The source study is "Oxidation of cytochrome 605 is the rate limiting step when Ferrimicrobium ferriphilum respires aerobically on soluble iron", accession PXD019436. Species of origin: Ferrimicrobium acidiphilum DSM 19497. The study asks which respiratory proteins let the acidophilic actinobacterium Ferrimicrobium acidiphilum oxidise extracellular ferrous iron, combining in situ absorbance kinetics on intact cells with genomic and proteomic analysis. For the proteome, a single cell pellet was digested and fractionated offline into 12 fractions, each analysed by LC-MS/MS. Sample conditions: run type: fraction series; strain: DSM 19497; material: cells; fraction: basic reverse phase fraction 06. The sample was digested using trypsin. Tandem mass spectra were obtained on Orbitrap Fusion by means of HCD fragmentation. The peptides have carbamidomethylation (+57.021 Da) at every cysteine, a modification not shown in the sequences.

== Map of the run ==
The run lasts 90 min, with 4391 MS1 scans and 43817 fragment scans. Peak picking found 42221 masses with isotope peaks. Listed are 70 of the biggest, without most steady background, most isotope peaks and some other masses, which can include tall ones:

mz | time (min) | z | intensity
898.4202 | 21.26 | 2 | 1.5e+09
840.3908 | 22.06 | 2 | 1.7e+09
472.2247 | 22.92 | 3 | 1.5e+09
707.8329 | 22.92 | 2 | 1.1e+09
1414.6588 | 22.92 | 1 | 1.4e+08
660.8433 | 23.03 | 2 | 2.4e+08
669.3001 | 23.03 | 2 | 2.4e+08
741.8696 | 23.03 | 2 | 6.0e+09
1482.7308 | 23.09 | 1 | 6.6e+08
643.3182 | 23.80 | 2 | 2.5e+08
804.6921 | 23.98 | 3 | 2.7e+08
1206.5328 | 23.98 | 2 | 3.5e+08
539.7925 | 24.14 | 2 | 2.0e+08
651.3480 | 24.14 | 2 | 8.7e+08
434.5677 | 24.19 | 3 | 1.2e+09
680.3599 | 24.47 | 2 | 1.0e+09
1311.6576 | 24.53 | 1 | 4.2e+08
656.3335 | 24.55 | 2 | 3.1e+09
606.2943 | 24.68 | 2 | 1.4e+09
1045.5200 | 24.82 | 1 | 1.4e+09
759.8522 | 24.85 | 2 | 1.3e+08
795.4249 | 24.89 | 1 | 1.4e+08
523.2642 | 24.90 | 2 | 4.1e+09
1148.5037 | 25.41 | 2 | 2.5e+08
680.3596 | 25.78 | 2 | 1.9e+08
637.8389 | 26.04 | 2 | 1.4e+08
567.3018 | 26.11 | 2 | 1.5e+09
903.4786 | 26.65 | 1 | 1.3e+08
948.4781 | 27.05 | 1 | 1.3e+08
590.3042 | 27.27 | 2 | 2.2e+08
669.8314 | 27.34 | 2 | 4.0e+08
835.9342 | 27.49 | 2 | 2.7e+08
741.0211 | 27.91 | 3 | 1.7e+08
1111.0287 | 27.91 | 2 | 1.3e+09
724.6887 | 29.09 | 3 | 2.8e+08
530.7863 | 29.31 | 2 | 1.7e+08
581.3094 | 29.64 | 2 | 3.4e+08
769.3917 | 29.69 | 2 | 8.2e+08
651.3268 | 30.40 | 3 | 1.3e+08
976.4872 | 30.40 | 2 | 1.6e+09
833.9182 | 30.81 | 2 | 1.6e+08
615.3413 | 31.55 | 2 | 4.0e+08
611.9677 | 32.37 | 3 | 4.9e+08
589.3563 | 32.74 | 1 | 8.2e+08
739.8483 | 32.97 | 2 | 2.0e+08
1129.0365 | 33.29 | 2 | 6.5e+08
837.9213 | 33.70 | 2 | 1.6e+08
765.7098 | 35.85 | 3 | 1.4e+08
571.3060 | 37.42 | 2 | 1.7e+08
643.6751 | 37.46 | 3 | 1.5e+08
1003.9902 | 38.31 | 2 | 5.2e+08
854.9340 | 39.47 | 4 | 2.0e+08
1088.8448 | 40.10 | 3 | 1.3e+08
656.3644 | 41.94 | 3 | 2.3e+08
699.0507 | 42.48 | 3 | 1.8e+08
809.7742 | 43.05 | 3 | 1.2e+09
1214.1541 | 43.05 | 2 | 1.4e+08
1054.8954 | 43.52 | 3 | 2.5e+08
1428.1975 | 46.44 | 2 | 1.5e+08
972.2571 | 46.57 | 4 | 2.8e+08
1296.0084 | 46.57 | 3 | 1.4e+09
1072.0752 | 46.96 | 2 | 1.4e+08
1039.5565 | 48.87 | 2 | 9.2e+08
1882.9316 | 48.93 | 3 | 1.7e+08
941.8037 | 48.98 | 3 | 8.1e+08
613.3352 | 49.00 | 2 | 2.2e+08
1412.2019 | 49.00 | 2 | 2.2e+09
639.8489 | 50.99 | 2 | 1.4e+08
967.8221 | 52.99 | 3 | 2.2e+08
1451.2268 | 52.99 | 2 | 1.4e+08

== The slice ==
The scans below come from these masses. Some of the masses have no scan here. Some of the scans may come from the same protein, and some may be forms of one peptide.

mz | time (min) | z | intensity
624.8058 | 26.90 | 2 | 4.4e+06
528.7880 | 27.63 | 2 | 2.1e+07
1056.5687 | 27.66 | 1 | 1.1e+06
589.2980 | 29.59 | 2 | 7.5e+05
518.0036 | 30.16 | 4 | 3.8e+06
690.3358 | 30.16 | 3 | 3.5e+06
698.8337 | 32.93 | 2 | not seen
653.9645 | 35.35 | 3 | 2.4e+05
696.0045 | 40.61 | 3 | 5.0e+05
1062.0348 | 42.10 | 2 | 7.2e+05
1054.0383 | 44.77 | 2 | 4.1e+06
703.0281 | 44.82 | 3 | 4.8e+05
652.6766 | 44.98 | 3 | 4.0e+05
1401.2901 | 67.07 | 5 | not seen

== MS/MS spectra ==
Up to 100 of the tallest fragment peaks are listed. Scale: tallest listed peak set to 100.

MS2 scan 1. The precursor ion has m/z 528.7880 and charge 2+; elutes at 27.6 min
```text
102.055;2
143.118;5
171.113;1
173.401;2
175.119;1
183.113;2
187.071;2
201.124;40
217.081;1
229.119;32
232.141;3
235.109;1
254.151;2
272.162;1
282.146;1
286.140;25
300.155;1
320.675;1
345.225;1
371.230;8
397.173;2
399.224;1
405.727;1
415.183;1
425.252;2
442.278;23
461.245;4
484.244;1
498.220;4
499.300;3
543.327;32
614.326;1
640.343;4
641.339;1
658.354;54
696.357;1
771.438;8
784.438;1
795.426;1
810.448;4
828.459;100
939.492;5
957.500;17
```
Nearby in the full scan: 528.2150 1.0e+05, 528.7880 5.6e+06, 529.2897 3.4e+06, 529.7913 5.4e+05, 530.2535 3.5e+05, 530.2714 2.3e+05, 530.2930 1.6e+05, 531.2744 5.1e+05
Putative IDs:
1) VEGIDTPLGR	99%
Peak assignments:
175.119 y1
232.141 y2
345.225 y3
442.278 y4
543.327 y5
658.354 y6
771.438 y7
828.459 y8
957.500 y9
229.119 b2
286.140 b3
399.224 b4
425.252 y4-NH3
640.343 y6-H2O
320.675 y6-H2O++
810.448 y8-H2O
405.727 y8-H2O++
939.492 y9-H2O
201.124 a2
371.230 a4
143.118 GI-CO internal
171.113 GI internal
187.071 EG internal
217.081 DT internal
282.146 EGI-H2O internal
300.155 EGI internal
415.183 EGID internal
102.055 imm. E

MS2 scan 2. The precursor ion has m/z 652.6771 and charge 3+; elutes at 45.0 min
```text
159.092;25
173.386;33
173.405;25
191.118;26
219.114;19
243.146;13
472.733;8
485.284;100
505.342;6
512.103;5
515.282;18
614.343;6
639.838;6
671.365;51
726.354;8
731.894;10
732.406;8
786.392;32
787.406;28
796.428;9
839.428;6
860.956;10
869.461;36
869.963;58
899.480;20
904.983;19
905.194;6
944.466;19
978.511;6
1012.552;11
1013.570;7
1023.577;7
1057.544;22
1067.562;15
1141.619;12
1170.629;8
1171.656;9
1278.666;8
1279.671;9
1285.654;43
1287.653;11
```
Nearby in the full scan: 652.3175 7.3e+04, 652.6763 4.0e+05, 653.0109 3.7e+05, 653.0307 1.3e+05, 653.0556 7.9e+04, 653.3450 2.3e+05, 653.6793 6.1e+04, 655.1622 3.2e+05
Putative IDs:
1) FAFQLAHELLDWPVNR	99%
Peak assignments:
485.284 y4
243.146 y4++
671.365 y5
786.392 y6
899.480 y7
1012.552 y8
1141.619 y9
1278.666 y10
639.838 y10++
731.894 y12++
869.461 y14++
904.983 y15++
219.114 b2
944.466 b8
472.733 b8++
1057.544 b9
1170.629 b10
1285.654 b11
787.406 y13-NH3++
860.956 y14-NH3++
191.118 a2
978.511 precursor++
159.092 imm. W
869.963 y14++ 13C
1279.671 y10 13C

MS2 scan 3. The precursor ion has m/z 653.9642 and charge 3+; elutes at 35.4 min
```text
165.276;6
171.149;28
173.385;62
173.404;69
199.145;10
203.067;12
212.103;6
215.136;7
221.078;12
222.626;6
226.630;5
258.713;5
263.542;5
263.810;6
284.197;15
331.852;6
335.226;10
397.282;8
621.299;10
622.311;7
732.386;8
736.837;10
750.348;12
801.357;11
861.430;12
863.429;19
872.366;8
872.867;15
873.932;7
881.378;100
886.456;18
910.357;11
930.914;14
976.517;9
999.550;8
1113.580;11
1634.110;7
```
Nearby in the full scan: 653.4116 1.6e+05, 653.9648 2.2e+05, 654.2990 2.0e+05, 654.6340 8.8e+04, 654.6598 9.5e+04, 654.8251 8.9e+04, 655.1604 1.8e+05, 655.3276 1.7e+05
Putative IDs:
1) VVCEDDEHLLELMSDR	99%
Peak assignments:
621.299 y5
750.348 y6
863.429 y7
976.517 y8
1113.580 y9
736.837 y12++
801.357 y13++
881.378 y14++
930.914 y15++
199.145 b2
872.366 y14-H2O++
872.867 y14-NH3++
171.149 a2
203.067 SD internal

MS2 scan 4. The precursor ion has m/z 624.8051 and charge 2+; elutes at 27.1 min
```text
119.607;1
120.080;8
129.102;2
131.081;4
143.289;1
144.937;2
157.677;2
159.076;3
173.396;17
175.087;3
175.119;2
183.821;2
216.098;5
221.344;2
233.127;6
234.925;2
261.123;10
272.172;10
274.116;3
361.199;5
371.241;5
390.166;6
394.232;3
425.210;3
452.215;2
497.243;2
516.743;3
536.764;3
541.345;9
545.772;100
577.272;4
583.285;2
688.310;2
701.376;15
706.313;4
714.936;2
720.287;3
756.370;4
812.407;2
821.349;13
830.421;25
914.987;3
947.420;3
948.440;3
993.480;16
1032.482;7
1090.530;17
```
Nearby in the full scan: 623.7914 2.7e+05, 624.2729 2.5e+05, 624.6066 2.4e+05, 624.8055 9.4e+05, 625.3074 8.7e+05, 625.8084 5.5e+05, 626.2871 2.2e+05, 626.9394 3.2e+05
Putative IDs:
1) SAPYECGIVPR	99%
Peak assignments:
175.119 y1
272.172 y2
371.241 y3
541.345 y5
701.376 y6
830.421 y7
993.480 y8
497.243 y8++
1090.530 y9
545.772 y9++
159.076 b2
812.407 y7-H2O
536.764 y9-H2O++
131.081 a2
233.127 PY-CO internal
261.123 PY internal
390.166 PYE internal

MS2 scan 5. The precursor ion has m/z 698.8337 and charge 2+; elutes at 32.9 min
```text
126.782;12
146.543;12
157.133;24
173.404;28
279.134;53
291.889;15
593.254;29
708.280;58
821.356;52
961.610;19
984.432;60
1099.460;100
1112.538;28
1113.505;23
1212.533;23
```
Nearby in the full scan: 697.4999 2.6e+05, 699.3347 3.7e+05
Putative IDs:
1) LAIDYLDTDSRD	99%
Peak assignments:
593.254 y5
708.280 y6
821.356 y7
984.432 y8
1099.460 y9
1212.533 y10
157.133 a2

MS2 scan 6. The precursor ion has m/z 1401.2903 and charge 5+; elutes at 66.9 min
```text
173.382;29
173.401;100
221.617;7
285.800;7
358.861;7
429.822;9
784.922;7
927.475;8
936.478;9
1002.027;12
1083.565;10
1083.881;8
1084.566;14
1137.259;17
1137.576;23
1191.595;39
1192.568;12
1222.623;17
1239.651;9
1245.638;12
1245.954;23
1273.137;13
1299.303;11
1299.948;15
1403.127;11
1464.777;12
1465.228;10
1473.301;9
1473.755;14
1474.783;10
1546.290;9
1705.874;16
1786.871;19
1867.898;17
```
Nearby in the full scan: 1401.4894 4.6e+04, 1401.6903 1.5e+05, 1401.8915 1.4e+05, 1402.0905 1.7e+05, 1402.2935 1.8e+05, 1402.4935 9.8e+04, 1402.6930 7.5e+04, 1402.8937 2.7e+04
Putative IDs: no confident match

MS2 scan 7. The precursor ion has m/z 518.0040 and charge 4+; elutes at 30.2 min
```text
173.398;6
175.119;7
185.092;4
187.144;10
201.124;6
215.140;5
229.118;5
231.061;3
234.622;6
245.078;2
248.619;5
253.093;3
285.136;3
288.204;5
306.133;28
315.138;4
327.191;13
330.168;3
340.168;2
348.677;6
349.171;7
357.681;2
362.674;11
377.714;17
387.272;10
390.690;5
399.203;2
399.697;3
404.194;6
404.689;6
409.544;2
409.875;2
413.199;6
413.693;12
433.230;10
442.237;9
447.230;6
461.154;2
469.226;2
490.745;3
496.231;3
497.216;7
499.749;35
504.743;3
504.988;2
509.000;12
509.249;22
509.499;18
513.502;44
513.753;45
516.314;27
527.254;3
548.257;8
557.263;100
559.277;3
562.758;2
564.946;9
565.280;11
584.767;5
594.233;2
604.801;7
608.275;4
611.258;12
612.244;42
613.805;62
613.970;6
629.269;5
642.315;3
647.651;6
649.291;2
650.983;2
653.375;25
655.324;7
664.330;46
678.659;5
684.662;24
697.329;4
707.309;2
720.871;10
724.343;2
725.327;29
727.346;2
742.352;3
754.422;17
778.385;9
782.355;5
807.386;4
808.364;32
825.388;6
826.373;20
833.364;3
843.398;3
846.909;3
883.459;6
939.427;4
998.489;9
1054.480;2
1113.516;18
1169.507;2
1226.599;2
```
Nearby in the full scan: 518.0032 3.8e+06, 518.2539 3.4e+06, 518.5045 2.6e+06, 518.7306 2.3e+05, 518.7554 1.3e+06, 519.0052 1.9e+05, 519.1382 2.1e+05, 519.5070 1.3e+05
Putative IDs:
1) QTFHDLTLDDETHEVLR	99%
Peak assignments:
175.119 y1
288.204 y2
387.272 y3
516.314 y4
653.375 y5
327.191 y5++
754.422 y6
377.714 y6++
883.459 y7
442.237 y7++
998.489 y8
499.749 y8++
1113.516 y9
557.263 y9++
1226.599 y10
613.805 y10++
664.330 y11++
720.871 y12++
778.385 y13++
846.909 y14++
564.946 y14+++
613.970 y15+++
647.651 y16+++
629.269 b5
315.138 b5++
742.352 b6
843.398 b7
433.230 y7-H2O++
490.745 y8-H2O++
548.257 y9-H2O++
604.801 y10-H2O++
655.324 y11-H2O++
496.231 b4-H2O
497.216 b4-NH3
248.619 b4-H2O++
611.258 b5-H2O
612.244 b5-NH3
306.133 b5-H2O++
724.343 b6-H2O
725.327 b6-NH3
362.674 b6-H2O++
825.388 b7-H2O
826.373 b7-NH3
413.199 b7-H2O++
413.693 b7-NH3++
1054.480 b9-NH3
527.254 b9-H2O++
1169.507 b10-NH3
584.767 b10-H2O++
649.291 b11-H2O++
833.364 b14-NH3++
939.427 b16-NH3++
513.502 precursor-H2O++++
513.753 precursor-NH3++++
187.144 LT-CO internal
201.124 DL-CO internal
215.140 LT internal
229.118 DL internal
231.061 DD internal
245.078 DE internal
253.093 HD internal
285.136 FH internal
330.168 DLT internal
461.154 DDET internal
565.280 y14+++ 13C

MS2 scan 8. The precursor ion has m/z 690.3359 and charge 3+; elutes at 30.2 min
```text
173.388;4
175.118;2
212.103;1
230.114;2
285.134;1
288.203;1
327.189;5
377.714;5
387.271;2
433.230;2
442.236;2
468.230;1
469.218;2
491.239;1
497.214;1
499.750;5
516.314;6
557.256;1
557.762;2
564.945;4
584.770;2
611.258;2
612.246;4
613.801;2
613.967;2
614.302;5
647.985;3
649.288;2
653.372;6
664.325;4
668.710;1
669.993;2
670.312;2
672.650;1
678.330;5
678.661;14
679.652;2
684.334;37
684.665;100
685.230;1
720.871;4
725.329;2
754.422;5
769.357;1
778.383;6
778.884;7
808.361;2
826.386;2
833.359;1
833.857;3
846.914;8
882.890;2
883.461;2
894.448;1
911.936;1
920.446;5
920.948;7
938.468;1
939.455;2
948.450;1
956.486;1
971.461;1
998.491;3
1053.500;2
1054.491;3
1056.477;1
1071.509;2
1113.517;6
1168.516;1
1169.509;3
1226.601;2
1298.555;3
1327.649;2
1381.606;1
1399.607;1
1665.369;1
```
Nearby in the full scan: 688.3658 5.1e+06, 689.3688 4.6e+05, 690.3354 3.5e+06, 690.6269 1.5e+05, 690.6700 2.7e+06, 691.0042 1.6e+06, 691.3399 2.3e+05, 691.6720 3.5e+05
Same neutral mass as scan 7, at another charge and at about the same time. Shared peaks include that scan's y10, y10++, y11++, y12++, y13++, y14++, y14+++ and y15+++.
Putative IDs:
1) QTFHDLTLDDETHEVLR	99%
Peak assignments:
175.118 y1
288.203 y2
387.271 y3
516.314 y4
653.372 y5
327.189 y5++
754.422 y6
377.714 y6++
883.461 y7
442.236 y7++
998.491 y8
499.750 y8++
1113.517 y9
557.256 y9++
1226.601 y10
613.801 y10++
1327.649 y11
664.325 y11++
720.871 y12++
778.383 y13++
846.914 y14++
564.945 y14+++
920.446 y15++
613.967 y15+++
230.114 b2
956.486 b8
1071.509 b9
433.230 y7-H2O++
491.239 y8-NH3++
911.936 y15-NH3++
212.103 b2-H2O
497.214 b4-NH3
611.258 b5-H2O
612.246 b5-NH3
725.329 b6-NH3
938.468 b8-H2O
939.455 b8-NH3
1053.500 b9-H2O
1054.491 b9-NH3
1168.516 b10-H2O
1169.509 b10-NH3
584.770 b10-H2O++
1298.555 b11-NH3
649.288 b11-H2O++
1399.607 b12-NH3
833.359 b14-NH3++
882.890 b15-NH3++
684.334 precursor-H2O+++
684.665 precursor-NH3+++
285.134 FH internal
557.762 y9++ 13C
778.884 y13++ 13C
920.948 y15++ 13C

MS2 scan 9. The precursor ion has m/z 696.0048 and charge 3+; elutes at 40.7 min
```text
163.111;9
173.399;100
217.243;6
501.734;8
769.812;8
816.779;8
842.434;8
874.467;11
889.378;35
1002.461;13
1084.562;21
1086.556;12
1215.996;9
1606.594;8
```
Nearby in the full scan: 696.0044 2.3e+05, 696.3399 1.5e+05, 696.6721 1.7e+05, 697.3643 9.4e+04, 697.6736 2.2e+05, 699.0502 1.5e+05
Putative IDs:
1) VKDLDVDGLELGDDAFDHL	60%
Peak assignments:
889.378 y8
1002.461 y9
501.734 y9++
842.434 b8
1084.562 b10

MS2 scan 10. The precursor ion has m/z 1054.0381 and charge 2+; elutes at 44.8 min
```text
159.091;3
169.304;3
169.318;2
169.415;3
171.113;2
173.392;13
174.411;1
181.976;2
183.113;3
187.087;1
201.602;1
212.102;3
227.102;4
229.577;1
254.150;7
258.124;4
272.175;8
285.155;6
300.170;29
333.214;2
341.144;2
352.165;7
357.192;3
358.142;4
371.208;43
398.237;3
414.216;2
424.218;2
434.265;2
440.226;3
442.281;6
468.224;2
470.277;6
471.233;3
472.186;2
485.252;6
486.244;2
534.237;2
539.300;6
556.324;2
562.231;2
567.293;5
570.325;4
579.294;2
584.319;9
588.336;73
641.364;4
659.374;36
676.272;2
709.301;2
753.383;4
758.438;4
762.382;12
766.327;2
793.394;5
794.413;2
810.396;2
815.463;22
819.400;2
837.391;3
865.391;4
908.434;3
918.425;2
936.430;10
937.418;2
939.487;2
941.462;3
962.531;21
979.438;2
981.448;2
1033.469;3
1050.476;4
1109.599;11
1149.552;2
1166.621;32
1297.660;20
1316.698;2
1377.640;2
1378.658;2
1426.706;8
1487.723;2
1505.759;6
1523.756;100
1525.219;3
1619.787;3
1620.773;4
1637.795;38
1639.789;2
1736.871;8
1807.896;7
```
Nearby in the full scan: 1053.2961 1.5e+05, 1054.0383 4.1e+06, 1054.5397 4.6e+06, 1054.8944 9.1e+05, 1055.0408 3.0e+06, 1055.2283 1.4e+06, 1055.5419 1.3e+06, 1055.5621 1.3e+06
Putative IDs:
1) LWAVNPEMGFFGVAPGTSVK	99%
Peak assignments:
333.214 y3
434.265 y4
588.336 y6
659.374 y7
758.438 y8
815.463 y9
962.531 y10
1109.599 y11
1166.621 y12
1297.660 y13
1426.706 y14
1523.756 y15
762.382 y15++
1637.795 y16
819.400 y16++
1736.871 y17
1807.896 y18
300.170 b2
371.208 b3
470.277 b4
584.319 b5
941.462 b8
570.325 y6-H2O
641.364 y7-H2O
1505.759 y15-H2O
753.383 y15-H2O++
1619.787 y16-H2O
1620.773 y16-NH3
810.396 y16-H2O++
567.293 b5-NH3
793.394 b7-NH3
981.448 b9-NH3
272.175 a2
442.281 a4
556.324 a5
171.113 AV internal
212.102 NP internal
227.102 PE internal
258.124 WA internal
285.155 AVN internal
341.144 NPE internal
352.165 GFF internal
357.192 WAV internal
358.142 PEM internal
471.233 WAVN internal
472.186 NPEM internal
562.231 PEMGF internal
709.301 PEMGFF internal
159.091 imm. W

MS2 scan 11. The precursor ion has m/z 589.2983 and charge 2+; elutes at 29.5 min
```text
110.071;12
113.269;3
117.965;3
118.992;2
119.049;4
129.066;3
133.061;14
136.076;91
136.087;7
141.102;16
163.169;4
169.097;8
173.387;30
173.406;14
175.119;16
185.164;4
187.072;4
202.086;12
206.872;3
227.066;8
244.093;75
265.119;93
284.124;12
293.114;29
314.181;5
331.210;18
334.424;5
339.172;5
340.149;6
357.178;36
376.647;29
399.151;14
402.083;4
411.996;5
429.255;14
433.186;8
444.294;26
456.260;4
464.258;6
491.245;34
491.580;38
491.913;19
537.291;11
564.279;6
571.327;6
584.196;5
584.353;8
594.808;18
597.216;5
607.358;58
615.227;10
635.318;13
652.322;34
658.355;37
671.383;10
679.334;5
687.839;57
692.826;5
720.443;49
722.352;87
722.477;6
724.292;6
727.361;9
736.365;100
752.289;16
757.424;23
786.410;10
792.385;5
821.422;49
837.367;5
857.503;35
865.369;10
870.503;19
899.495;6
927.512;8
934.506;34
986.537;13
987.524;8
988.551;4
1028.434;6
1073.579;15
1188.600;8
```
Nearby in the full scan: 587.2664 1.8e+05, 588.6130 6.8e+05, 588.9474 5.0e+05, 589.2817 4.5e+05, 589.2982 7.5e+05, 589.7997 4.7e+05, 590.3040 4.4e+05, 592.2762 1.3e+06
Putative IDs:
1) DQLVSALM(ox)ER	99%
Peak assignments:
175.119 y1
564.279 y4
635.318 y5
722.352 y6
821.422 y7
934.506 y8
244.093 b2
357.178 b3
433.186 y3-H2O
658.355 y6-CH4SO
757.424 y7-CH4SO
870.503 y8-CH4SO
227.066 b2-NH3
339.172 b3-H2O
340.149 b3-NH3
Further peaks fit a co-eluting peptide: YEPADDSEHLYLGVR/3 at m/z 588.61, with b2 293.114, y3 331.210, y4 444.294, y5 607.358, y6 720.443, y7 857.503, y8 986.537, y9 1073.579, y10 1188.600

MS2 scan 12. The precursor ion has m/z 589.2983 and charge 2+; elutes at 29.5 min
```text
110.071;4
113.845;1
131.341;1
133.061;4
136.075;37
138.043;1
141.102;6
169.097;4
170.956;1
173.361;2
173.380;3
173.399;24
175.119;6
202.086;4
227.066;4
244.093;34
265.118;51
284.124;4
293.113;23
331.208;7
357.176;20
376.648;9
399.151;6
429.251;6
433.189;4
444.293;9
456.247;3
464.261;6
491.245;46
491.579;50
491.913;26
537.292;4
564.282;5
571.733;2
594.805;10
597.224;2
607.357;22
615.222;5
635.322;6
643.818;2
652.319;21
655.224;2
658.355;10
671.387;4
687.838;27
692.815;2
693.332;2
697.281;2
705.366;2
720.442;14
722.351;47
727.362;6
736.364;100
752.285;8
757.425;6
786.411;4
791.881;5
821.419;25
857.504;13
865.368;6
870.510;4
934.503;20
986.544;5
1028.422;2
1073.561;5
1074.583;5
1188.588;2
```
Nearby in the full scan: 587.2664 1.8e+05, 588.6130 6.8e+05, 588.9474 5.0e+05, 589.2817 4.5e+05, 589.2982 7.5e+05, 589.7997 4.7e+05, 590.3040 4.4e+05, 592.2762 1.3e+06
The same precursor as scan 11 and at about the same time. The peaks in common include that scan's b2, b3, y1, y4, y5, y6, y7 and y8.
Putative IDs:
1) DQLVSALM(ox)ER	99%
Peak assignments:
175.119 y1
564.282 y4
635.322 y5
722.351 y6
821.419 y7
934.503 y8
244.093 b2
357.176 b3
456.247 b4
433.189 y3-H2O
658.355 y6-CH4SO
757.425 y7-CH4SO
870.510 y8-CH4SO
227.066 b2-NH3
Further peaks fit a co-eluting peptide: YEPADDSEHLYLGVR/3 at m/z 588.61, with b2 293.113, y3 331.208, y4 444.293, y5 607.357, y6 720.442, y7 857.504, y8 986.544

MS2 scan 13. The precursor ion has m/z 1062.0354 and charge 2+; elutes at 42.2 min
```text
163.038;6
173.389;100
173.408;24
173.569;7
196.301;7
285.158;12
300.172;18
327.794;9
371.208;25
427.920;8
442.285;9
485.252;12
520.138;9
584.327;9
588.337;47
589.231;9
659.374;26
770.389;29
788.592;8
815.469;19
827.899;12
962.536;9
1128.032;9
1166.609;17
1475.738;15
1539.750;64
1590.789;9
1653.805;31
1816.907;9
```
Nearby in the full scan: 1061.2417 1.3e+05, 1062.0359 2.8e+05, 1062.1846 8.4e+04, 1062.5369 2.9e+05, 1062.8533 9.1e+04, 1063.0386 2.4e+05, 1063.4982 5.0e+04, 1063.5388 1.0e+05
Against scan 10, this peptide measures about 15.99 Da heavier. Shared peaks include that scan's b2, b3, b5, y6, y7, y9, y10 and y12. Shifted by that mass, divided by the ion's charge: that scan's y15 to 1539.750, y15++ to 770.389, y16 to 1653.805.
Putative IDs:
1) LWAVNPEM(ox)GFFGVAPGTSVK	90%
Peak assignments:
588.337 y6
659.374 y7
815.469 y9
962.536 y10
1166.609 y12
1539.750 y15
770.389 y15++
1653.805 y16
300.172 b2
371.208 b3
584.327 b5
285.158 AVN internal

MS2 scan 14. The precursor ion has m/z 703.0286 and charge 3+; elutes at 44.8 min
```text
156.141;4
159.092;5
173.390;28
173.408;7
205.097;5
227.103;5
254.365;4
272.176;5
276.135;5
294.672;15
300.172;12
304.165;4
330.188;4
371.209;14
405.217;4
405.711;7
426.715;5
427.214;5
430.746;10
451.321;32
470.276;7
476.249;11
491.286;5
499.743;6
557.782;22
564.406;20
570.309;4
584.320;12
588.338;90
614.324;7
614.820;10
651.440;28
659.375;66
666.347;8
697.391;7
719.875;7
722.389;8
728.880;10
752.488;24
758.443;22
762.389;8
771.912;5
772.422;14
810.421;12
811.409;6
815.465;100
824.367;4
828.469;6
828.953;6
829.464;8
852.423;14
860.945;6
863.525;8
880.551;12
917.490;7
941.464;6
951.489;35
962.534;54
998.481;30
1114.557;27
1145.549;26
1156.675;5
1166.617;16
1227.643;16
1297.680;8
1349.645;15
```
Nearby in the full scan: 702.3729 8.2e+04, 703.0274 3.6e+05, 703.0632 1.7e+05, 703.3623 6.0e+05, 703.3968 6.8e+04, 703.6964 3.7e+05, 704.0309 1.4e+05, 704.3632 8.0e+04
The same neutral mass as scan 10, in a different charge state and at about the same time. Recurring here: that scan's y6, y7, y8, y9, y10, y12, y13 and y15++.
Putative IDs:
1) LWAVNPEMGFFGVAPGTSVK	99%
Peak assignments:
491.286 y5
588.338 y6
294.672 y6++
659.375 y7
330.188 y7++
758.443 y8
815.465 y9
962.534 y10
1166.617 y12
1297.680 y13
762.389 y15++
300.172 b2
371.209 b3
470.276 b4
584.320 b5
810.421 b7
941.464 b8
998.481 b9
1145.549 b10
1349.645 b12
272.176 a2
205.097 GF internal
227.103 PE internal
304.165 FGV internal
159.092 imm. W

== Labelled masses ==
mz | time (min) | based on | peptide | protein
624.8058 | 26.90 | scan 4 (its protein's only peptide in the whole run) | SAPYECGIVPR | nqo7 (rests on one peptide)
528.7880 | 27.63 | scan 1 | VEGIDTPLGR | pckG
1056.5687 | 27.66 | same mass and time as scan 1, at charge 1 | VEGIDTPLGR | pckG
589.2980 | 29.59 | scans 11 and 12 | DQLVSALM(ox)ER | pckG
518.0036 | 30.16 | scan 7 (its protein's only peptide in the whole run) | QTFHDLTLDDETHEVLR | tcrX (rests on one peptide)
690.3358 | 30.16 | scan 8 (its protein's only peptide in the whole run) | QTFHDLTLDDETHEVLR | tcrX (rests on one peptide)
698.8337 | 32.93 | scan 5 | LAIDYLDTDSRD | nrdJ
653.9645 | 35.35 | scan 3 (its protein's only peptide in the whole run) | VVCEDDEHLLELMSDR | asnC (rests on one peptide)
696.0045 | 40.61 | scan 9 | VKDLDVDGLELGDDAFDHL (uncertain) | pckG, if the peptide is right
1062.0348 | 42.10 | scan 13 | LWAVNPEM(ox)GFFGVAPGTSVK | pckG
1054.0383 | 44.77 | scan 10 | LWAVNPEMGFFGVAPGTSVK | pckG
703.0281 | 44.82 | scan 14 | LWAVNPEMGFFGVAPGTSVK | pckG
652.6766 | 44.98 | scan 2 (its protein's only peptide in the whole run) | FAFQLAHELLDWPVNR | dgt (rests on one peptide)
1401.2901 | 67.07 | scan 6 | unlabelled | -

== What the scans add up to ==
- Scans 1, 10, 11, 12, 13 and 14: 3 peptides of Phosphoenolpyruvate carboxykinase [GTP] (pckG, A0A0D8FW99). These scans cover residues 35-44, 297-316 and 515-524 of its 591 residues. Scan 9 may belong here too.